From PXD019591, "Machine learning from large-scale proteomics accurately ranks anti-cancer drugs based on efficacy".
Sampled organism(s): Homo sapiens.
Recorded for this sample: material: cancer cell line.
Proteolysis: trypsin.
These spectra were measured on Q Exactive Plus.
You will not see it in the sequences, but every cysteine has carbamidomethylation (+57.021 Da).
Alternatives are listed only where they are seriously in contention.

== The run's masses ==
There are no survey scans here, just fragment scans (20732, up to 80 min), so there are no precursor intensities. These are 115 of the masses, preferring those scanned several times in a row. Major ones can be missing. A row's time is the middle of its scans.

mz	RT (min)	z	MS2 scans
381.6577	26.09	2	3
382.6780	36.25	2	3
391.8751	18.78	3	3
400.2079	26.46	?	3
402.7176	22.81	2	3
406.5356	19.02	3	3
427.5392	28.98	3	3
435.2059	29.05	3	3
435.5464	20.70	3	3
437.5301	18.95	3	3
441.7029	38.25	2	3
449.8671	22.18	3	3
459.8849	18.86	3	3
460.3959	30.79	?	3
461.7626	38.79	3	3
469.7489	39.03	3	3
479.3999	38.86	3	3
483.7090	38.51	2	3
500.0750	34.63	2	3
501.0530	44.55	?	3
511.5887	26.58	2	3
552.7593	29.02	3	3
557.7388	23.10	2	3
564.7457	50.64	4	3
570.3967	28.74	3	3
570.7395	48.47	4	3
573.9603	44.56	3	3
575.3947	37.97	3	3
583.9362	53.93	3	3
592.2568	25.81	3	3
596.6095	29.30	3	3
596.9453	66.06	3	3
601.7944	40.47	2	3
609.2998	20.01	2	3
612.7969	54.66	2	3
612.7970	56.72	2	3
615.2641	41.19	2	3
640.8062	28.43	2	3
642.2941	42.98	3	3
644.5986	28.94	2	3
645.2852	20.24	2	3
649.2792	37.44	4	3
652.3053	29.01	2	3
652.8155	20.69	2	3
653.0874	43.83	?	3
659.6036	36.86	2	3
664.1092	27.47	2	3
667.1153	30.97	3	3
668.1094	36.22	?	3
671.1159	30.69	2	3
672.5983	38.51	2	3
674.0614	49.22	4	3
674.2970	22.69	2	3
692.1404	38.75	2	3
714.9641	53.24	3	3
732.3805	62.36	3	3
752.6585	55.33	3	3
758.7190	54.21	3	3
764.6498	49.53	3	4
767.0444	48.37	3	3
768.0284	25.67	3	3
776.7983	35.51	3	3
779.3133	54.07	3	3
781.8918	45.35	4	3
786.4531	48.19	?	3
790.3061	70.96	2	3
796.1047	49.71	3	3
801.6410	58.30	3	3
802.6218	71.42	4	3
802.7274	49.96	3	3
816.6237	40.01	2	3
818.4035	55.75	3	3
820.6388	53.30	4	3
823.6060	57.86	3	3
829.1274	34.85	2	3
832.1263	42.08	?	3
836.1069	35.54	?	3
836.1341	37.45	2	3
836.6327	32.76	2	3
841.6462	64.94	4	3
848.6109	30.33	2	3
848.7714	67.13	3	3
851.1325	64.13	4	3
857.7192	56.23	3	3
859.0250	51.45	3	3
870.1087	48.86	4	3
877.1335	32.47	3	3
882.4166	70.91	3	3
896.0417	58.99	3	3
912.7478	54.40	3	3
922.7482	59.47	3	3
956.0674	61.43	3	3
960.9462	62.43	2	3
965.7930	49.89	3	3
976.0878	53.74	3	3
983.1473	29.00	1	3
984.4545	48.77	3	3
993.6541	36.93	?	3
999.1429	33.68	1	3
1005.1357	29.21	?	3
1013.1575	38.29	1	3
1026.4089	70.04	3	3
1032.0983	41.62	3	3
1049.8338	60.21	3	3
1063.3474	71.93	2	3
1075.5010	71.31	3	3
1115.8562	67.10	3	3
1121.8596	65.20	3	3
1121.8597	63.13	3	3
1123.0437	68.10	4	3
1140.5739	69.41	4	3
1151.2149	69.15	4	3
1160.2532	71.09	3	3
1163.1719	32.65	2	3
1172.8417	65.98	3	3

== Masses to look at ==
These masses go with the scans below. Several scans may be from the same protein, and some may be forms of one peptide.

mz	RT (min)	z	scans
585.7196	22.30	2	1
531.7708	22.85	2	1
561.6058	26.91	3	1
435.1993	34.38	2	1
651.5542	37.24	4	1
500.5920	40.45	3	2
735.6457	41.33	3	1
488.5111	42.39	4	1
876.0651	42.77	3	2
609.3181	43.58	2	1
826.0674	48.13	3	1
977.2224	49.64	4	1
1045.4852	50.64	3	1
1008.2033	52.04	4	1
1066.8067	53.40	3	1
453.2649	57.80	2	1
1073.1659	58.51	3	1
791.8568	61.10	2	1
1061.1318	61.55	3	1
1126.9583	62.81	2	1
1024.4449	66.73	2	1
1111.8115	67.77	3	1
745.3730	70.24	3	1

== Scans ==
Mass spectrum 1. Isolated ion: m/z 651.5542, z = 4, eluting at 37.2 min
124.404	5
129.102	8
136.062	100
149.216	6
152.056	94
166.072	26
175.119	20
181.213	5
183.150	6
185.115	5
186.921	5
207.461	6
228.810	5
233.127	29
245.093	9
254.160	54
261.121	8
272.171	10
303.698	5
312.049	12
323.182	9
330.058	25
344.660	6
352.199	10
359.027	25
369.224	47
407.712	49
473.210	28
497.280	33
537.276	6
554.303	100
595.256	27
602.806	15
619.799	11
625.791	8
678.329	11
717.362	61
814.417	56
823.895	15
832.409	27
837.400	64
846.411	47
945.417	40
Rank 1: RPS(+79.97)GTGTGPEDGRPSLGSPYGQPPR
ID confidence: 45%
Also possible: RPSGTGT(+79.97)GPEDGRPSLGSPYGQPPR 25%; RPSGT(+79.97)GTGPEDGRPSLGSPYGQPPR 15%; none of these 15%
From: PDZ and LIM domain protein 4 (PDLIM4, P50479), if the peptide is right
Peak annotations under the best match:
124.404	5	?
129.102	8	?
136.062	100	?
149.216	6	?
152.056	94	?
166.072	26	?
175.119	20	y1+
181.213	5	?
183.150	6	?
185.115	5	y3++
186.921	5	?
207.461	6	?
228.810	5	?
233.127	29	internal PY-CO
245.093	9	?
254.160	54	b2+
261.121	8	internal PY
272.171	10	y2+
303.698	5	?
312.049	12	?
323.182	9	b3-H3PO4+
330.058	25	?
344.660	6	?
352.199	10	y3-NH3+
359.027	25	?
369.224	47	y3+
407.712	49	y7++
473.210	28	?
497.280	33	y4+
537.276	6	y5-NH3+
554.303	100	y5+
595.256	27	?
602.806	15	?
619.799	11	?
625.791	8	b13-H3PO4++
678.329	11	?
717.362	61	y6+
814.417	56	y7+
823.895	15	?
832.409	27	?
837.400	64	?
846.411	47	b18-H3PO4++
945.417	40	?

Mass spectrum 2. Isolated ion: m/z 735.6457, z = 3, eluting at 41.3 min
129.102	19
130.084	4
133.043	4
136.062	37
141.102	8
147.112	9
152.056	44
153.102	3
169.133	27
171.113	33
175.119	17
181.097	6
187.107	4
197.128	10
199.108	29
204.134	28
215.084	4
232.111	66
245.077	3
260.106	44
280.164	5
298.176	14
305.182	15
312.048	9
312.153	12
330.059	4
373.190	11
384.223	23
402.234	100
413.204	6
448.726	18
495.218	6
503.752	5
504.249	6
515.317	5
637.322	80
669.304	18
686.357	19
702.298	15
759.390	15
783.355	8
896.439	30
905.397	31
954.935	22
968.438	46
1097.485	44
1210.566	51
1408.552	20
Rank 1: TPVDES(+79.97)DDEIQHDEIPTGK
ID confidence: 99%
From: Myopalladin (MYPN, Q86TC9)
Peak annotations:
129.102	19	y1-H2O+
130.084	4	y1-NH3+
133.043	4	?
136.062	37	?
141.102	8	?
147.112	9	y1+
152.056	44	?
153.102	3	?
169.133	27	internal PV-CO
171.113	33	a2+
175.119	17	?
181.097	6	b2-H2O+
187.107	4	y2-NH3+
197.128	10	internal PV
199.108	29	b2+
204.134	28	y2+
215.084	4	?
232.111	66	?
245.077	3	internal DE
260.106	44	?
280.164	5	b3-H2O+
298.176	14	b3+
305.182	15	y3+
312.048	9	?
312.153	12	internal PVD
330.059	4	?
373.190	11	?
384.223	23	y4-H2O+
402.234	100	y4+
413.204	6	b4+
448.726	18	y8++
495.218	6	internal HDEI
503.752	5	y9-H2O++
504.249	6	y9-H2O++ iso1
515.317	5	y5+
637.322	80	?
669.304	18	?
686.357	19	?
702.298	15	?
759.390	15	y7+
783.355	8	y14-H3PO4++
896.439	30	y8+
905.397	31	y16-H3PO4++
954.935	22	?
968.438	46	?
1097.485	44	?
1210.566	51	?
1408.552	20	?

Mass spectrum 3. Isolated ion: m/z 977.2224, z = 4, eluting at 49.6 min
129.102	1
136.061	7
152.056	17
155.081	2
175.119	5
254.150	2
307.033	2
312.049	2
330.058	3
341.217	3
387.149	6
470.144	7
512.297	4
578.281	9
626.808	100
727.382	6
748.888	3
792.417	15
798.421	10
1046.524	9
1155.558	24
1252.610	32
Rank 1: NS(+79.97)PVTKTPPRDLPTIPGVTSPSSDEPPMEASQSHLR
ID confidence: 20%
Also possible: NSPVTKTPPRDLPTIPGVTS(+79.97)PSSDEPPMEASQSHLR 15%; NSPVTKT(+79.97)PPRDLPTIPGVTSPSSDEPPMEASQSHLR 10%; none of these 55%
From: Eukaryotic translation initiation factor 4E-binding protein 1 (EIF4EBP1, Q13541), if the peptide is right
Peak annotations under the best match:
129.102	1	?
136.061	7	?
152.056	17	?
155.081	2	internal PG
175.119	5	y1+
254.150	2	internal PGV
307.033	2	?
312.049	2	?
330.058	3	?
341.217	3	?
387.149	6	internal PSSD
470.144	7	?
512.297	4	y4+
578.281	9	y10++
626.808	100	y11++
727.382	6	y6+
748.888	3	?
792.417	15	?
798.421	10	y7+
1046.524	9	?
1155.558	24	y10+
1252.610	32	y11+

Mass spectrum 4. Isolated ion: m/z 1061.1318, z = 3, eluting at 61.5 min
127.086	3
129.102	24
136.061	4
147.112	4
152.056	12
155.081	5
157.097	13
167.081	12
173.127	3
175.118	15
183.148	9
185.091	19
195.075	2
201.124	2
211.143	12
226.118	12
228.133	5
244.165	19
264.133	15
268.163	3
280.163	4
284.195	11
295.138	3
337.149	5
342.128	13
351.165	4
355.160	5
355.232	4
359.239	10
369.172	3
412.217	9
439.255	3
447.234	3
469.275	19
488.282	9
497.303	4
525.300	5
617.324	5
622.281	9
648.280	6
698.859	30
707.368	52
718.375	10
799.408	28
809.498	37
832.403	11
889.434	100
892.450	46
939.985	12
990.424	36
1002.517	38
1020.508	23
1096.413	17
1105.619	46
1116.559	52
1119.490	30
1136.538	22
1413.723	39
Rank 1: (-17.03)-QEKPSS(+79.97)PS(+79.97)PMPSSTPSPSLNLGNTEEAIR
ID confidence: 25%
Also possible: (-17.03)-QEKPSS(+79.97)PSPMPSST(+79.97)PSPSLNLGNTEEAIR 10%; (-17.03)-QEKPS(+79.97)SPS(+79.97)PMPSSTPSPSLNLGNTEEAIR 10%; (-17.03)-QEKPSSPS(+79.97)PMPSST(+79.97)PSPSLNLGNTEEAIR 10%; none of these 45%
From: Caveolae-associated protein 2 (CAVIN2, O95810), if the peptide is right
Peak annotations under the best match:
127.086	3	?
129.102	24	?
136.061	4	?
147.112	4	?
152.056	12	?
155.081	5	?
157.097	13	?
167.081	12	?
173.127	3	internal SL-CO
175.118	15	y1+
183.148	9	?
185.091	19	b3++
195.075	2	?
201.124	2	internal SL
211.143	12	?
226.118	12	?
228.133	5	internal LN
244.165	19	?
264.133	15	?
268.163	3	?
280.163	4	?
284.195	11	?
295.138	3	?
337.149	5	?
342.128	13	?
351.165	4	b3-H2O+
355.160	5	?
355.232	4	?
359.239	10	y3+
369.172	3	b3+
412.217	9	internal PSLN
439.255	3	?
447.234	3	?
469.275	19	?
488.282	9	y4+
497.303	4	?
525.300	5	internal PSLNL
617.324	5	y5+
622.281	9	b6-H3PO4+
648.280	6	?
698.859	30	y13-NH3++
707.368	52	y13++
718.375	10	y6+
799.408	28	y15++
809.498	37	?
832.403	11	y7+
889.434	100	y8+
892.450	46	?
939.985	12	?
990.424	36	?
1002.517	38	y9+
1020.508	23	?
1096.413	17	?
1105.619	46	?
1116.559	52	y10+
1119.490	30	?
1136.538	22	?
1413.723	39	y13+

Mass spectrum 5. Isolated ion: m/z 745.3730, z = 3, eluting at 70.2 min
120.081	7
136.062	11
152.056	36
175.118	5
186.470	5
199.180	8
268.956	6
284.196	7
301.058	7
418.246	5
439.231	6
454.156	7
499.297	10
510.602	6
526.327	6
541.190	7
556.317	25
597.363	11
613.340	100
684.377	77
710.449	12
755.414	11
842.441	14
Rank 1: LLGLELALSS(+79.97)DAESAAGGPAGVR
ID confidence: 45%
Also possible: LLGLELALS(+79.97)SDAESAAGGPAGVR 45%
From: Microtubule cross-linking factor 2 (MTCL2, O94964)
Peak annotations under the best match:
120.081	7	?
136.062	11	?
152.056	36	?
175.118	5	y1+
186.470	5	?
199.180	8	a2+
268.956	6	?
284.196	7	b3+
301.058	7	?
418.246	5	?
439.231	6	?
454.156	7	?
499.297	10	y5+
510.602	6	?
526.327	6	b5+
541.190	7	?
556.317	25	y6+
597.363	11	?
613.340	100	y7+
684.377	77	y8+
710.449	12	b7+
755.414	11	y9+
842.441	14	y10+

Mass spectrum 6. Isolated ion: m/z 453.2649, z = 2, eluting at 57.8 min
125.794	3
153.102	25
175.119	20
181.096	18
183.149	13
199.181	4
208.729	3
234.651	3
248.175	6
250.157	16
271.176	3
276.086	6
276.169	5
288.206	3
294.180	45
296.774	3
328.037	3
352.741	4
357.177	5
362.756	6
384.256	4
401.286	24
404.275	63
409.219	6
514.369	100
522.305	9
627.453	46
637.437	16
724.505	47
Rank 1: T(+79.97)PILLIR
ID confidence: 99%
From: Protein-lysine 6-oxidase (LOX, P28300)
Peak annotations:
125.794	3	?
153.102	25	?
175.119	20	y1+
181.096	18	b2-H3PO4+
183.149	13	?
199.181	4	?
208.729	3	?
234.651	3	?
248.175	6	?
250.157	16	?
271.176	3	y2-NH3+
276.086	6	?
276.169	5	?
288.206	3	y2+
294.180	45	b3-H3PO4+
296.774	3	?
328.037	3	?
352.741	4	?
357.177	5	?
362.756	6	y6++
384.256	4	y3-NH3+
401.286	24	y3+
404.275	63	p-H3PO4++
409.219	6	?
514.369	100	y4+
522.305	9	?
627.453	46	y5+
637.437	16	?
724.505	47	y6+

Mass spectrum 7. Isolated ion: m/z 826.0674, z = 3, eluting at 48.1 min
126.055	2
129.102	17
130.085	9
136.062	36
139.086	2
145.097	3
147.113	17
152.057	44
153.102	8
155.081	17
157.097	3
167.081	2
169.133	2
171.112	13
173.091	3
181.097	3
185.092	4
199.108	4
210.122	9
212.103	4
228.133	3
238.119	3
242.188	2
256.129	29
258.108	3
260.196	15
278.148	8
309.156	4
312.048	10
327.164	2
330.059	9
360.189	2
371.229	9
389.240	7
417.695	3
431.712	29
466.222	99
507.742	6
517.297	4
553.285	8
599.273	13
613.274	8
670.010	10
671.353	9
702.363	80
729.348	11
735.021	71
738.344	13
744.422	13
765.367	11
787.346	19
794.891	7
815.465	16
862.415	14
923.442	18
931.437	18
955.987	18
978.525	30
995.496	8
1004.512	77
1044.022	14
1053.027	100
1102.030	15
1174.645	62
Rank 1: ATTPPNQGRPDS(+79.97)PVYANLQELK
ID confidence: 99%
From: Rho GTPase-activating protein 12 (ARHGAP12, Q8IWW6)
Peak annotations:
126.055	2	?
129.102	17	y1-H2O+
130.085	9	y1-NH3+
136.062	36	?
139.086	2	?
145.097	3	a2+
147.113	17	y1+
152.057	44	?
153.102	8	?
155.081	17	b2-H2O+
157.097	3	?
167.081	2	?
169.133	2	?
171.112	13	internal TP-CO
173.091	3	b2+
181.097	3	internal TP-H2O
185.092	4	?
199.108	4	internal TP
210.122	9	?
212.103	4	internal PN
228.133	3	internal NL
238.119	3	?
242.188	2	y2-H2O+
256.129	29	b3-H2O+
258.108	3	internal QE
260.196	15	y2+
278.148	8	?
309.156	4	internal PPN
312.048	10	?
327.164	2	?
330.059	9	?
360.189	2	internal PVY
371.229	9	y3-H2O+
389.240	7	y3+
417.695	3	?
431.712	29	?
466.222	99	?
507.742	6	?
517.297	4	y4+
553.285	8	internal PNQGR
599.273	13	?
613.274	8	?
670.010	10	?
671.353	9	?
702.363	80	?
729.348	11	?
735.021	71	y19+++
738.344	13	?
744.422	13	y6+
765.367	11	?
787.346	19	?
794.891	7	?
815.465	16	y7+
862.415	14	?
923.442	18	?
931.437	18	?
955.987	18	y17-H3PO4++
978.525	30	y8+
995.496	8	b19-H3PO4++
1004.512	77	y18-H3PO4++
1044.022	14	?
1053.027	100	?
1102.030	15	y19++
1174.645	62	y10+

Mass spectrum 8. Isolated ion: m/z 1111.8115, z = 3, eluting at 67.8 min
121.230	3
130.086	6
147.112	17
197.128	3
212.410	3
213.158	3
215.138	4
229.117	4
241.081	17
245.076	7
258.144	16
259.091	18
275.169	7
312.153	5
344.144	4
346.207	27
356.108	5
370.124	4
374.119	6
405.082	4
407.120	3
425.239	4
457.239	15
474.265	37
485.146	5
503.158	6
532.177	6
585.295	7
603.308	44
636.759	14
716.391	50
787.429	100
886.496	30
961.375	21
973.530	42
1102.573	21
Rank 1: GSNS(+79.97)GM(+15.99)DSNIDLTIVEDEEEESVALEQAQK
ID confidence: 35%
Also possible: GS(+79.97)NSGM(+15.99)DSNIDLTIVEDEEEESVALEQAQK 30%; GSNSGM(+15.99)DS(+79.97)NIDLTIVEDEEEESVALEQAQK 15%; GSNSGM(+15.99)DSNIDLT(+79.97)IVEDEEEESVALEQAQK 5%
From: Caveolae-associated protein 2 (CAVIN2, O95810)
Peak annotations under the best match:
121.230	3	?
130.086	6	y1-NH3+
147.112	17	y1+
197.128	3	internal LT-H2O
212.410	3	?
213.158	3	internal IV
215.138	4	internal LT
229.117	4	internal ID
241.081	17	internal EE-H2O
245.076	7	internal ED
258.144	16	y2-NH3+
259.091	18	internal EE
275.169	7	y2+
312.153	5	?
344.144	4	internal VED
346.207	27	y3+
356.108	5	internal EDE-H2O
370.124	4	?
374.119	6	internal EDE
405.082	4	?
407.120	3	internal GM(+15.99)DS
425.239	4	?
457.239	15	y4-NH3+
474.265	37	y4+
485.146	5	?
503.158	6	internal EDEE
532.177	6	b6-H3PO4+
585.295	7	y5-H2O+
603.308	44	y5+
636.759	14	?
716.391	50	y6+
787.429	100	y7+
886.496	30	y8+
961.375	21	?
973.530	42	y9+
1102.573	21	y10+

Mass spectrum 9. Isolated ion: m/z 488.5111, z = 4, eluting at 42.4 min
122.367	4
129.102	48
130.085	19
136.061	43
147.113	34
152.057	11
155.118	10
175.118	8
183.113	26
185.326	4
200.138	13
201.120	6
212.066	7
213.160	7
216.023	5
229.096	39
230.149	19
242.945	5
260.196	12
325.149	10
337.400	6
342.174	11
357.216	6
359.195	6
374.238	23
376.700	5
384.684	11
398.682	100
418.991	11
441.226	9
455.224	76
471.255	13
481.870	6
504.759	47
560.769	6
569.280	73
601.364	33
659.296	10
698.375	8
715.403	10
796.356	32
Rank 1: TKENDAHLVEVNLNNIK
ID confidence: 99%
From: Tropomodulin-3 (TMOD3, Q9NYL9)
Peak annotations:
122.367	4	?
129.102	48	y1-H2O+
130.085	19	y1-NH3+
136.061	43	?
147.113	34	y1+
152.057	11	?
155.118	10	?
175.118	8	?
183.113	26	?
185.326	4	?
200.138	13	?
201.120	6	?
212.066	7	?
213.160	7	internal LV
216.023	5	?
229.096	39	?
230.149	19	b2+
242.945	5	?
260.196	12	y2+
325.149	10	?
337.400	6	?
342.174	11	internal NLN
357.216	6	y3-NH3+
359.195	6	b3+
374.238	23	y3+
376.700	5	?
384.684	11	?
398.682	100	b7++
418.991	11	?
441.226	9	?
455.224	76	b8++
471.255	13	y4-NH3+
481.870	6	?
504.759	47	b9++
560.769	6	b10-NH3++
569.280	73	b10++
601.364	33	y5+
659.296	10	b6+
698.375	8	y6-NH3+
715.403	10	y6+
796.356	32	b7+

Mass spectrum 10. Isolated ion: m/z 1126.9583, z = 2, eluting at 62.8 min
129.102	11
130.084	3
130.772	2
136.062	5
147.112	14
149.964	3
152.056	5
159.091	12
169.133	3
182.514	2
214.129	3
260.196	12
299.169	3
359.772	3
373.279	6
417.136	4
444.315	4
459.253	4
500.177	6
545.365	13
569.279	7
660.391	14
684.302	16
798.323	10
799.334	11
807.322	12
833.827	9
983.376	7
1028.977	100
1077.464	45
Rank 1: RGTGQS(+79.97)DDS(+79.97)DIWDDTALIK
ID confidence: 70%
Also possible: RGT(+79.97)GQSDDS(+79.97)DIWDDTALIK 25%
From: Survival motor neuron protein (SMN1, Q16637)
Peak annotations under the best match:
129.102	11	y1-H2O+
130.084	3	y1-NH3+
130.772	2	?
136.062	5	?
147.112	14	y1+
149.964	3	?
152.056	5	?
159.091	12	imm(W)
169.133	3	?
182.514	2	?
214.129	3	b2+
260.196	12	y2+
299.169	3	?
359.772	3	?
373.279	6	y3+
417.136	4	internal WDD
444.315	4	y4+
459.253	4	?
500.177	6	?
545.365	13	y5+
569.279	7	b6-H3PO4+
660.391	14	y6+
684.302	16	b7-H3PO4+
798.323	10	?
799.334	11	b8-H3PO4+
807.322	12	?
833.827	9	?
983.376	7	?
1028.977	100	?
1077.464	45	?

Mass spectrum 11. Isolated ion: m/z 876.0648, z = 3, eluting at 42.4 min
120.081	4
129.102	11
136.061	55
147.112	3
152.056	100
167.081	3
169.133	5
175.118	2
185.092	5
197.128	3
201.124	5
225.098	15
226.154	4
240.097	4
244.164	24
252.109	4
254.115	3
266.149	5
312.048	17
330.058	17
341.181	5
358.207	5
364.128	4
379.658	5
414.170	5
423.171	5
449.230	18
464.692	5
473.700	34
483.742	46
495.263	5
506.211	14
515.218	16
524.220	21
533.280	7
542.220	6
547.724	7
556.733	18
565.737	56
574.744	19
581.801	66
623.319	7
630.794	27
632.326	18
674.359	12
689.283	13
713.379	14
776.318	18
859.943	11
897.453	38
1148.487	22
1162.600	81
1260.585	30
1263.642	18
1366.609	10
Rank 1: HSSETFSSTTTVTPVS(+79.97)PSFAHNPK
ID confidence: 99%
From: Insulin receptor substrate 2 (IRS2, Q9Y4H2)
Peak annotations:
120.081	4	imm(F)
129.102	11	y1-H2O+
136.061	55	?
147.112	3	y1+
152.056	100	?
167.081	3	internal PS-H2O
169.133	5	internal PV-CO
175.118	2	?
185.092	5	internal PS
197.128	3	internal PV
201.124	5	internal TV
225.098	15	b2+
226.154	4	y2-H2O+
240.097	4	?
244.164	24	y2+
252.109	4	internal HN
254.115	3	?
266.149	5	?
312.048	17	?
330.058	17	?
341.181	5	y3-NH3+
358.207	5	y3+
364.128	4	internal PVS(+79.97)
379.658	5	b7-H2O++
414.170	5	?
423.171	5	b8-H2O++
449.230	18	y8++
464.692	5	?
473.700	34	b9-H2O++
483.742	46	y9-H3PO4++
495.263	5	y4+
506.211	14	?
515.218	16	?
524.220	21	?
533.280	7	y10-H3PO4++
542.220	6	b5+
547.724	7	?
556.733	18	?
565.737	56	?
574.744	19	b11-H2O++
581.801	66	y11-H3PO4++
623.319	7	?
630.794	27	y11++
632.326	18	y12-H3PO4++
674.359	12	?
689.283	13	b6+
713.379	14	y6+
776.318	18	b7+
859.943	11	?
897.453	38	y8+
1148.487	22	b11-H2O+
1162.600	81	y11-H3PO4+
1260.585	30	y11+
1263.642	18	y12-H3PO4+
1366.609	10	b13+

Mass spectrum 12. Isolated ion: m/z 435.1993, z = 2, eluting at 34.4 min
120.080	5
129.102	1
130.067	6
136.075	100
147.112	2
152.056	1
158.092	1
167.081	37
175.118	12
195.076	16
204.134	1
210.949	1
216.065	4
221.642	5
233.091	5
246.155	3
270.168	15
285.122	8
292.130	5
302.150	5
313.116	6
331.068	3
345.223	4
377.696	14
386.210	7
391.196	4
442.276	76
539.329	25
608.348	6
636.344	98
Rank 1: YS(+79.97)PPVAR
ID confidence: 99%
From: Microtubule cross-linking factor 2 (MTCL2, O94964)
Peak annotations:
120.080	5	?
129.102	1	?
130.067	6	?
136.075	100	imm(Y)
147.112	2	?
152.056	1	?
158.092	1	y1-NH3+
167.081	37	?
175.118	12	y1+
195.076	16	?
204.134	1	?
210.949	1	?
216.065	4	?
221.642	5	y4++
233.091	5	b2-H3PO4+
246.155	3	y2+
270.168	15	y5++
285.122	8	?
292.130	5	?
302.150	5	?
313.116	6	?
331.068	3	b2+
345.223	4	y3+
377.696	14	?
386.210	7	p-H3PO4++
391.196	4	?
442.276	76	y4+
539.329	25	y5+
608.348	6	y6-H3PO4+
636.344	98	?

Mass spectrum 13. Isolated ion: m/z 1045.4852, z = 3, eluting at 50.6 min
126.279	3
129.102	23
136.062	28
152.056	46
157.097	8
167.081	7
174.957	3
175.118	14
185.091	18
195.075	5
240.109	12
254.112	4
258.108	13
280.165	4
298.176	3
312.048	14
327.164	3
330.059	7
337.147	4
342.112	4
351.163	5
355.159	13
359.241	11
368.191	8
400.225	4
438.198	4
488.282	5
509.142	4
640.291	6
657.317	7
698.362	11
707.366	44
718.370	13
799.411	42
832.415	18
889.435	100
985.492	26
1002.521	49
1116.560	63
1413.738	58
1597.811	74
Rank 1: QEKPSSPS(+79.97)PM(+15.99)PSSTPSPSLNLGNTEEAIR
ID confidence: 85%
Also possible: none of these 15%
From: Caveolae-associated protein 2 (CAVIN2, O95810)
Peak annotations:
126.279	3	?
129.102	23	?
136.062	28	?
152.056	46	?
157.097	8	?
167.081	7	?
174.957	3	?
175.118	14	y1+
185.091	18	b3-NH3++
195.075	5	?
240.109	12	?
254.112	4	?
258.108	13	b2+
280.165	4	internal PSL-H2O
298.176	3	internal PSL
312.048	14	?
327.164	3	?
330.059	7	?
337.147	4	?
342.112	4	?
351.163	5	?
355.159	13	?
359.241	11	y3+
368.191	8	b3-H2O+
400.225	4	?
438.198	4	?
488.282	5	y4+
509.142	4	internal PS(+79.97)PM(+15.99)
640.291	6	b6-NH3+
657.317	7	b6+
698.362	11	y13-H2O++
707.366	44	y13++
718.370	13	y6+
799.411	42	y15++
832.415	18	y7+
889.435	100	y8+
985.492	26	y19++
1002.521	49	y9+
1116.560	63	y10+
1413.738	58	y13+
1597.811	74	y15+

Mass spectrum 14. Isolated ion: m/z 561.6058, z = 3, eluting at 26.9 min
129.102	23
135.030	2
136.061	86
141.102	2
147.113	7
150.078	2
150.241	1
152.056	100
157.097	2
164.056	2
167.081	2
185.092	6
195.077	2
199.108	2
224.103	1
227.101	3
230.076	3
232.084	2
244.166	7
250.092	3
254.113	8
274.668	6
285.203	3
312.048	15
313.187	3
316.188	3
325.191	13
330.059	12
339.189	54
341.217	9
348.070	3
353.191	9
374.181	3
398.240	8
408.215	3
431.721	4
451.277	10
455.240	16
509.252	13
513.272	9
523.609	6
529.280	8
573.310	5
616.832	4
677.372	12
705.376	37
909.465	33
Rank 1: SPS(+79.97)VSPSKQPVSTSSK
ID confidence: 45%
Also possible: S(+79.97)PSVSPSKQPVSTSSK 35%; SPSVS(+79.97)PSKQPVSTSSK 10%
From: Syndetin (VPS50, Q96JG6)
Peak annotations under the best match:
129.102	23	y1-H2O+
135.030	2	?
136.061	86	?
141.102	2	?
147.113	7	y1+
150.078	2	?
150.241	1	?
152.056	100	?
157.097	2	a2+
164.056	2	?
167.081	2	b2-H2O+
185.092	6	b2+
195.077	2	?
199.108	2	?
224.103	1	?
227.101	3	?
230.076	3	?
232.084	2	?
244.166	7	?
250.092	3	?
254.113	8	b3-H3PO4+
274.668	6	?
285.203	3	?
312.048	15	?
313.187	3	?
316.188	3	?
325.191	13	?
330.059	12	?
339.189	54	?
341.217	9	?
348.070	3	?
353.191	9	y7++
374.181	3	?
398.240	8	?
408.215	3	y8-H2O++
431.721	4	?
451.277	10	?
455.240	16	?
509.252	13	y5+
513.272	9	?
523.609	6	?
529.280	8	?
573.310	5	y11++
616.832	4	y12++
677.372	12	?
705.376	37	y7+
909.465	33	?

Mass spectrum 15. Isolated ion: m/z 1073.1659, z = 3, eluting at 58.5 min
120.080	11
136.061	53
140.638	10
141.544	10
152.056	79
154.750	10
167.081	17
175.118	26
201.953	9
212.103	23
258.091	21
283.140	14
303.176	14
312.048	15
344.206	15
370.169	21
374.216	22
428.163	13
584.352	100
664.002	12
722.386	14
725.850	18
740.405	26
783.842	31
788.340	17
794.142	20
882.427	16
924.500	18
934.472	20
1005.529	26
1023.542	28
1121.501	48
Rank 1: LSPSGHQNLFLSPNASPCTSPWSS(+79.97)PLAQR isolated at M+1
ID confidence: 65%
Also possible: LSPSGHQNLFLSPNASPCTSPWS(+79.97)SPLAQR isolated at M+1 10%; LSPSGHQNLFLSPN(+0.98)ASPCTSPWS(+79.97)SPLAQR 10%
From: La-related protein 6 (LARP6, Q9BRS8)
Peak annotations under the best match:
120.080	11	imm(F)
136.061	53	?
140.638	10	?
141.544	10	?
152.056	79	?
154.750	10	?
167.081	17	?
175.118	26	y1+
201.953	9	?
212.103	23	internal PN
258.091	21	internal PC
283.140	14	internal PNA
303.176	14	y2+
312.048	15	?
344.206	15	?
370.169	21	internal SPNA
374.216	22	y3+
428.163	13	?
584.352	100	y5+
664.002	12	?
722.386	14	?
725.850	18	?
740.405	26	y7-H3PO4+
783.842	31	y13++
788.340	17	?
794.142	20	?
882.427	16	?
924.500	18	?
934.472	20	b9+
1005.529	26	?
1023.542	28	y9-H3PO4+
1121.501	48	y9+

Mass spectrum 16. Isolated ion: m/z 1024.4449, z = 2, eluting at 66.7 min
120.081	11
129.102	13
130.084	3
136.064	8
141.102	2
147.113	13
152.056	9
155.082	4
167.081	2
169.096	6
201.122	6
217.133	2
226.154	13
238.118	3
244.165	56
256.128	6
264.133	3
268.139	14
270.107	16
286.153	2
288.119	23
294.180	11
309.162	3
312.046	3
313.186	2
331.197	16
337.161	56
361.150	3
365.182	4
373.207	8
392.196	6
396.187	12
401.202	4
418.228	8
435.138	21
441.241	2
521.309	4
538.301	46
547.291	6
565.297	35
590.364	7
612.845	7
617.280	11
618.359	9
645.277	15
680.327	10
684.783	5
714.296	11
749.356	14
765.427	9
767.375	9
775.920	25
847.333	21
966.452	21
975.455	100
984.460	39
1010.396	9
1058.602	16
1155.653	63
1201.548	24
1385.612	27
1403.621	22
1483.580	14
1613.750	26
Rank 1: (-17.03)-QRS(+79.97)PLSDYMNLDFSSPK
ID confidence: 99%
From: Insulin receptor substrate 2 (IRS2, Q9Y4H2)
Peak annotations:
120.081	11	imm(F)
129.102	13	y1-H2O+
130.084	3	y1-NH3+
136.064	8	?
141.102	2	?
147.113	13	y1+
152.056	9	?
155.082	4	?
167.081	2	?
169.096	6	?
201.122	6	internal LS
217.133	2	?
226.154	13	y2-H2O+
238.118	3	?
244.165	56	y2+
256.128	6	?
264.133	3	?
268.139	14	b2+
270.107	16	?
286.153	2	?
288.119	23	?
294.180	11	?
309.162	3	?
312.046	3	?
313.186	2	y3-H2O+
331.197	16	y3+
337.161	56	b3-H3PO4+
361.150	3	?
365.182	4	?
373.207	8	?
392.196	6	?
396.187	12	?
401.202	4	y4-NH3+
418.228	8	y4+
435.138	21	b3+
441.241	2	?
521.309	4	?
538.301	46	?
547.291	6	?
565.297	35	y5+
590.364	7	?
612.845	7	?
617.280	11	a5+
618.359	9	?
645.277	15	b5+
680.327	10	y6+
684.783	5	b11++
714.296	11	b6-H2O+
749.356	14	b7-H3PO4+
765.427	9	?
767.375	9	?
775.920	25	?
847.333	21	b7+
966.452	21	?
975.455	100	p-H3PO4++
984.460	39	?
1010.396	9	b8+
1058.602	16	?
1155.653	63	?
1201.548	24	y10+
1385.612	27	b12-H3PO4+
1403.621	22	y12+
1483.580	14	b12+
1613.750	26	y14+

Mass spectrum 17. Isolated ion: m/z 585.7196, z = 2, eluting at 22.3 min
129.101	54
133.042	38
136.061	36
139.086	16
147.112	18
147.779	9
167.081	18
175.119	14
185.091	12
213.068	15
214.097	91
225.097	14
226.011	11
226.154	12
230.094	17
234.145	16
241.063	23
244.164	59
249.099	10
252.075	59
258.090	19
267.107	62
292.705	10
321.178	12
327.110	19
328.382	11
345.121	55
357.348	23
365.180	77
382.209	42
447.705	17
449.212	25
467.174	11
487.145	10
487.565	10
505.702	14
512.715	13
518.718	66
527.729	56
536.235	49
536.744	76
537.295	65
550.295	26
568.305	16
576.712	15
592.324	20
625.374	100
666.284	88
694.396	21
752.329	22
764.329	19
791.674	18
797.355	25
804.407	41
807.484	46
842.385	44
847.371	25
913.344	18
Rank 1: CPSCPASS(+79.97)PK
ID confidence: 85%
Also possible: CPSCPAS(+79.97)SPK 10%
From: Insulin receptor substrate 2 (IRS2, Q9Y4H2)
Peak annotations under the best match:
129.101	54	y1-H2O+
133.042	38	a1+
136.061	36	?
139.086	16	?
147.112	18	y1+
147.779	9	?
167.081	18	?
175.119	14	?
185.091	12	?
213.068	15	?
214.097	91	?
225.097	14	?
226.011	11	?
226.154	12	y2-H2O+
230.094	17	a2+
234.145	16	?
241.063	23	?
244.164	59	y2+
249.099	10	?
252.075	59	?
258.090	19	b2+
267.107	62	?
292.705	10	?
321.178	12	?
327.110	19	b3-H2O+
328.382	11	?
345.121	55	b3+
357.348	23	?
365.180	77	?
382.209	42	?
447.705	17	?
449.212	25	?
467.174	11	?
487.145	10	b4-H2O+
487.565	10	?
505.702	14	y9++
512.715	13	?
518.718	66	?
527.729	56	?
536.235	49	?
536.744	76	?
537.295	65	?
550.295	26	?
568.305	16	y6-H3PO4+
576.712	15	p-H2O++
592.324	20	?
625.374	100	?
666.284	88	y6+
694.396	21	?
752.329	22	?
764.329	19	?
791.674	18	?
797.355	25	?
804.407	41	?
807.484	46	?
842.385	44	?
847.371	25	?
913.344	18	y8+

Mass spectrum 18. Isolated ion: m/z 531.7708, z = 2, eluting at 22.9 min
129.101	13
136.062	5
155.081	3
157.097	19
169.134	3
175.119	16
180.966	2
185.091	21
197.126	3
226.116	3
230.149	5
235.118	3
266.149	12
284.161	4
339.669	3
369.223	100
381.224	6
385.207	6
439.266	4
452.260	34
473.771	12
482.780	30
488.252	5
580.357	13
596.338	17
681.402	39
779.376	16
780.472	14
Rank 1: SPVTKT(+79.97)PPR
ID confidence: 99%
From: Eukaryotic translation initiation factor 4E-binding protein 1 (EIF4EBP1, Q13541)
Peak annotations:
129.101	13	?
136.062	5	?
155.081	3	?
157.097	19	a2+
169.134	3	internal PV-CO
175.119	16	y1+
180.966	2	?
185.091	21	b2+
197.126	3	internal PV
226.116	3	?
230.149	5	internal TK
235.118	3	?
266.149	12	b3-H2O+
284.161	4	b3+
339.669	3	y5++
369.223	100	y3+
381.224	6	?
385.207	6	b4+
439.266	4	y8-H3PO4++
452.260	34	y4-H3PO4+
473.771	12	?
482.780	30	p-H3PO4++
488.252	5	y8++
580.357	13	y5-H3PO4+
596.338	17	b6-H3PO4+
681.402	39	y6-H3PO4+
779.376	16	y6+
780.472	14	y7-H3PO4+

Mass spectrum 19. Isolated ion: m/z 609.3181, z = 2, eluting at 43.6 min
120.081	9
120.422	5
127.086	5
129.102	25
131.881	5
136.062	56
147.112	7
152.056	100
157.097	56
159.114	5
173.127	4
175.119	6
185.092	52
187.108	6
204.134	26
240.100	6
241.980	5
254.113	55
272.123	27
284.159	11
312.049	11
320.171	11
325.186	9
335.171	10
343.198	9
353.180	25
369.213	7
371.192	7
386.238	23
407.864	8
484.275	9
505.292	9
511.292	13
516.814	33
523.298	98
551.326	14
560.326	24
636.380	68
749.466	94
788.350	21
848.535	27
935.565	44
Rank 1: SPSVLIHS(+79.97)LGK
ID confidence: 99%
From: Ankycorbin (RAI14, Q9P0K7)
Peak annotations:
120.081	9	?
120.422	5	?
127.086	5	?
129.102	25	y1-H2O+
131.881	5	?
136.062	56	?
147.112	7	y1+
152.056	100	?
157.097	56	a2+
159.114	5	?
173.127	4	?
175.119	6	?
185.092	52	b2+
187.108	6	y2-NH3+
204.134	26	y2+
240.100	6	?
241.980	5	?
254.113	55	b3-H2O+
272.123	27	b3+
284.159	11	internal PSV
312.049	11	?
320.171	11	?
325.186	9	?
335.171	10	?
343.198	9	a4+
353.180	25	b4-H2O+
369.213	7	?
371.192	7	b4+
386.238	23	y4-H3PO4+
407.864	8	?
484.275	9	b5+
505.292	9	?
511.292	13	?
516.814	33	y10-H3PO4++
523.298	98	y5-H3PO4+
551.326	14	?
560.326	24	p-H3PO4++
636.380	68	y6-H3PO4+
749.466	94	y7-H3PO4+
788.350	21	?
848.535	27	y8-H3PO4+
935.565	44	y9-H3PO4+

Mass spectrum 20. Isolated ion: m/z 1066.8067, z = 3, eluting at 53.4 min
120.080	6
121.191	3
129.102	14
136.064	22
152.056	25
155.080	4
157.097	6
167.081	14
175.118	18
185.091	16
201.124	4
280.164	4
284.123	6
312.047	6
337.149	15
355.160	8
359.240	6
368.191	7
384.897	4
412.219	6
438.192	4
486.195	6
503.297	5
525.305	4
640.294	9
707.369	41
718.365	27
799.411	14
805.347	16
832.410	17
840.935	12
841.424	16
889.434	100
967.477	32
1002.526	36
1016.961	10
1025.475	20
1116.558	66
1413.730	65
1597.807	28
Relative to scan 13, this peptide measures about 63.96 Da heavier. Recurring here: scan 13's y7+, y8+, y9+, y10+, y13+, y13++, y15+ and y15++.
Rank 1: QEKPSSPS(+79.97)PMPSST(+79.97)PSPSLNLGNTEEAIR
ID confidence: 55%
Also possible: QEKPSSPS(+79.97)PMPSS(+79.97)TPSPSLNLGNTEEAIR 10%; QEKPSSPS(+79.97)PMPS(+79.97)STPSPSLNLGNTEEAIR 10%; QEKPSS(+79.97)PSPMPSST(+79.97)PSPSLNLGNTEEAIR 5%; none of these 20%
From: Caveolae-associated protein 2 (CAVIN2, O95810)
Peak annotations under the best match:
120.080	6	?
121.191	3	?
129.102	14	?
136.064	22	?
152.056	25	?
155.080	4	?
157.097	6	?
167.081	14	?
175.118	18	y1+
185.091	16	b3-NH3++
201.124	4	internal SL
280.164	4	?
284.123	6	?
312.047	6	?
337.149	15	?
355.160	8	?
359.240	6	y3+
368.191	7	b3-H2O+
384.897	4	?
412.219	6	internal PSLN
438.192	4	?
486.195	6	?
503.297	5	?
525.305	4	internal PSLNL
640.294	9	b6-NH3+
707.369	41	y13++
718.365	27	y6+
799.411	14	y15++
805.347	16	?
832.410	17	y7+
840.935	12	y16-H3PO4++
841.424	16	?
889.434	100	y8+
967.477	32	?
1002.526	36	y9+
1016.961	10	y19-NH3++
1025.475	20	y19++
1116.558	66	y10+
1413.730	65	y13+
1597.807	28	y15+

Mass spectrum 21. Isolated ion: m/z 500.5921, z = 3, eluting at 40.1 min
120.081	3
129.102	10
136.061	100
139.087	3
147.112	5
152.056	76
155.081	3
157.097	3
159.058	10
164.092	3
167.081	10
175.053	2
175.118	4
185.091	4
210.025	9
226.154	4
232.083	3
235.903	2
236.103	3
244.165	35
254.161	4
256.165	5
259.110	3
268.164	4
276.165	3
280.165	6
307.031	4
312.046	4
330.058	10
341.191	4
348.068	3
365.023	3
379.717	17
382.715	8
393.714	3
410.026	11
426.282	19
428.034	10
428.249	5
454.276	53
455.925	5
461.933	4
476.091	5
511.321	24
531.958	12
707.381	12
Rank 1: RPSLPSS(+79.97)PSPGLPK
ID confidence: 75%
Also possible: RPSLPSSPS(+79.97)PGLPK 15%; RPSLPS(+79.97)SPSPGLPK 5%
From: Transforming growth factor beta-1-induced transcript 1 protein (TGFB1I1, O43294)
Peak annotations under the best match:
120.081	3	?
129.102	10	y1-H2O+
136.061	100	?
139.087	3	?
147.112	5	y1+
152.056	76	?
155.081	3	?
157.097	3	?
159.058	10	?
164.092	3	?
167.081	10	?
175.053	2	?
175.118	4	?
185.091	4	?
210.025	9	?
226.154	4	y2-H2O+
232.083	3	?
235.903	2	?
236.103	3	?
244.165	35	y2+
254.161	4	b2+
256.165	5	y5++
259.110	3	?
268.164	4	internal PGL
276.165	3	b5++
280.165	6	?
307.031	4	?
312.046	4	?
330.058	10	?
341.191	4	b3+
348.068	3	?
365.023	3	?
379.717	17	?
382.715	8	y8-H3PO4++
393.714	3	?
410.026	11	?
426.282	19	a4+
428.034	10	?
428.249	5	?
454.276	53	b4+
455.925	5	?
461.933	4	?
476.091	5	?
511.321	24	y5+
531.958	12	?
707.381	12	b7-H3PO4+

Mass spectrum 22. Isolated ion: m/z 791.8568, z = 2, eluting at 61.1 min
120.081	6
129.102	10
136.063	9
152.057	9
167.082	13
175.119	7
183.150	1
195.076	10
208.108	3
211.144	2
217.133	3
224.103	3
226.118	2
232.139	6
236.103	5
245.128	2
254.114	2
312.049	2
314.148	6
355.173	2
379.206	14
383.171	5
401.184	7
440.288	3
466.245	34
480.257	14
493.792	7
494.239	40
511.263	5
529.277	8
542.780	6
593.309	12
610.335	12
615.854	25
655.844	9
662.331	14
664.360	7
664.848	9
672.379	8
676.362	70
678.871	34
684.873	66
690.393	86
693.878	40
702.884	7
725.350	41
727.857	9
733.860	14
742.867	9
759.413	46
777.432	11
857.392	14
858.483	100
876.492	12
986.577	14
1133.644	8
Rank 1: SS(+79.97)PFKVS(+79.97)PLTFGR
ID confidence: 75%
Also possible: S(+79.97)SPFKVS(+79.97)PLTFGR 25%
From: Caveolae-associated protein 2 (CAVIN2, O95810)
Peak annotations under the best match:
120.081	6	imm(F)
129.102	10	?
136.063	9	?
152.057	9	?
167.082	13	?
175.119	7	y1+
183.150	1	internal PL-CO
195.076	10	?
208.108	3	?
211.144	2	internal PL
217.133	3	internal PF-CO
224.103	3	?
226.118	2	?
232.139	6	y2+
236.103	5	?
245.128	2	internal PF
254.114	2	b3-H3PO4+
312.049	2	?
314.148	6	?
355.173	2	?
379.206	14	y3+
383.171	5	?
401.184	7	b4-H3PO4+
440.288	3	?
466.245	34	?
480.257	14	y4+
493.792	7	y9-H3PO4++
494.239	40	?
511.263	5	?
529.277	8	b5-H3PO4+
542.780	6	y9++
593.309	12	?
610.335	12	?
615.854	25	y11-H3PO4++
655.844	9	y11-H2O++
662.331	14	?
664.360	7	?
664.848	9	y11++
672.379	8	y6-H2O+
676.362	70	?
678.871	34	?
684.873	66	?
690.393	86	y6+
693.878	40	?
702.884	7	?
725.350	41	?
727.857	9	?
733.860	14	?
742.867	9	p-H3PO4++
759.413	46	y7-H3PO4+
777.432	11	?
857.392	14	y7+
858.483	100	y8-H3PO4+
876.492	12	?
986.577	14	y9-H3PO4+
1133.644	8	y10-H3PO4+

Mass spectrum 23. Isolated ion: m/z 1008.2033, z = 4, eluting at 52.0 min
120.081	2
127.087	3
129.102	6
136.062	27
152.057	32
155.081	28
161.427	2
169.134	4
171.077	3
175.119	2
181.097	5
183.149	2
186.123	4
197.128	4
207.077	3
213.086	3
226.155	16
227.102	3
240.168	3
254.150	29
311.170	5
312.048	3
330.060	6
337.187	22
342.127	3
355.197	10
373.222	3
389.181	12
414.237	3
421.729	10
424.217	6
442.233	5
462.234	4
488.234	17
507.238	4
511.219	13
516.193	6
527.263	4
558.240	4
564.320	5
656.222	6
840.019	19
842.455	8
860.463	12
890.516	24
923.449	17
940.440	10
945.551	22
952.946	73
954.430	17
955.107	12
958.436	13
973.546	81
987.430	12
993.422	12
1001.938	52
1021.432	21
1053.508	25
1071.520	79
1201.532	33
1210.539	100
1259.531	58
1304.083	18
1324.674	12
Rank 1: T(+79.97)PPRDLPTIPGVTSPSSDEPPMEASQSHLRNS(+79.97)PEDK
ID confidence: 40%
Also possible: T(+79.97)PPRDLPTIPGVTSPSSDEPPMEASQS(+79.97)HLRNSPEDK 10%; T(+79.97)PPRDLPTIPGVTSPSSDEPPMEAS(+79.97)QSHLRNSPEDK 10%; none of these 40%
From: Eukaryotic translation initiation factor 4E-binding protein 1 (EIF4EBP1, Q13541), if the peptide is right
Peak annotations under the best match:
120.081	2	?
127.087	3	internal PG-CO
129.102	6	y1-H2O+
136.062	27	?
152.057	32	?
155.081	28	internal PG
161.427	2	?
169.134	4	?
171.077	3	?
175.119	2	?
181.097	5	b2-H3PO4+
183.149	2	?
186.123	4	?
197.128	4	?
207.077	3	?
213.086	3	?
226.155	16	?
227.102	3	internal EP
240.168	3	?
254.150	29	internal PGV
311.170	5	?
312.048	3	?
330.060	6	?
337.187	22	?
342.127	3	internal DEP
355.197	10	internal PGVT
373.222	3	?
389.181	12	?
414.237	3	?
421.729	10	?
424.217	6	?
442.233	5	?
462.234	4	?
488.234	17	y4+
507.238	4	?
511.219	13	y8-NH3++
516.193	6	internal PSSDE
527.263	4	b9-H2O++
558.240	4	?
564.320	5	b11-H3PO4++
656.222	6	?
840.019	19	y22+++
842.455	8	?
860.463	12	b8-H3PO4+
890.516	24	?
923.449	17	?
940.440	10	?
945.551	22	?
952.946	73	y17-H3PO4++
954.430	17	?
955.107	12	?
958.436	13	b8+
973.546	81	b9-H3PO4+
987.430	12	?
993.422	12	y17-NH3++
1001.938	52	y17++
1021.432	21	y8-NH3+
1053.508	25	b9-H2O+
1071.520	79	b9+
1201.532	33	?
1210.539	100	y22-H3PO4++
1259.531	58	y22++
1304.083	18	?
1324.674	12	b12+

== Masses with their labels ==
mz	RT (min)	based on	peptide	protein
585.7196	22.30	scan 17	CPSCPASS(+79.97)PK (site uncertain)	IRS2
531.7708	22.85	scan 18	SPVTKT(+79.97)PPR	EIF4EBP1
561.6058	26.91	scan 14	SPS(+79.97)VSPSKQPVSTSSK (site uncertain)	VPS50
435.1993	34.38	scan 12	YS(+79.97)PPVAR	MTCL2
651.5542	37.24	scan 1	RPS(+79.97)GTGTGPEDGRPSLGSPYGQPPR (only a guess)	PDLIM4, if the peptide is right
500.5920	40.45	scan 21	RPSLPSS(+79.97)PSPGLPK (site uncertain)	TGFB1I1
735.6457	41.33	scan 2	TPVDES(+79.97)DDEIQHDEIPTGK	MYPN
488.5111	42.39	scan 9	TKENDAHLVEVNLNNIK	TMOD3
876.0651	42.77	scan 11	HSSETFSSTTTVTPVS(+79.97)PSFAHNPK	IRS2
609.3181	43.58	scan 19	SPSVLIHS(+79.97)LGK	RAI14
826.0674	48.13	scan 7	ATTPPNQGRPDS(+79.97)PVYANLQELK	ARHGAP12
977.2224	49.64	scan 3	NS(+79.97)PVTKTPPRDLPTIPGVTSPSSDEPPMEASQSHLR (only a guess)	EIF4EBP1, if the peptide is right
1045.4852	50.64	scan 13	QEKPSSPS(+79.97)PM(+15.99)PSSTPSPSLNLGNTEEAIR	CAVIN2
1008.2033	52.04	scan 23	T(+79.97)PPRDLPTIPGVTSPSSDEPPMEASQSHLRNS(+79.97)PEDK (only a guess)	EIF4EBP1, if the peptide is right
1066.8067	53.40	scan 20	QEKPSSPS(+79.97)PMPSST(+79.97)PSPSLNLGNTEEAIR (site uncertain)	CAVIN2
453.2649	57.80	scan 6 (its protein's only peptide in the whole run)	T(+79.97)PILLIR	LOX (rests on one peptide)
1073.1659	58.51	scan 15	LSPSGHQNLFLSPNASPCTSPWSS(+79.97)PLAQR isolated at M+1 (modification uncertain)	LARP6
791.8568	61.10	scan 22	SS(+79.97)PFKVS(+79.97)PLTFGR (site uncertain)	CAVIN2
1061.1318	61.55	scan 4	(-17.03)-QEKPSS(+79.97)PS(+79.97)PMPSSTPSPSLNLGNTEEAIR (only a guess)	CAVIN2, if the peptide is right
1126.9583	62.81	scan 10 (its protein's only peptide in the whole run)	RGTGQS(+79.97)DDS(+79.97)DIWDDTALIK (site uncertain)	SMN1 (rests on one peptide)
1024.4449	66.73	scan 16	(-17.03)-QRS(+79.97)PLSDYMNLDFSSPK	IRS2
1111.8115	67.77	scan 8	GSNS(+79.97)GM(+15.99)DSNIDLTIVEDEEEESVALEQAQK (site uncertain)	CAVIN2
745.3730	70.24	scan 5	LLGLELALSS(+79.97)DAESAAGGPAGVR (site uncertain)	MTCL2

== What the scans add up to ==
- Scans 5 and 12: 2 peptides of Microtubule cross-linking factor 2 (MTCL2, O94964). These scans cover residues 133-155 and 1254-1260 of its 1661 residues.
- Scans 8, 13, 20 and 22: 3 peptides of Caveolae-associated protein 2 (CAVIN2, O95810). These scans cover residues 20-48, 287-299 and 363-392 of its 425 residues. Scan 4 may belong here too.
- Scans 11, 16 and 17: 3 peptides of Insulin receptor substrate 2 (IRS2, Q9Y4H2). These scans cover residues 613-622, 971-987 and 1147-1170 of its 1338 residues.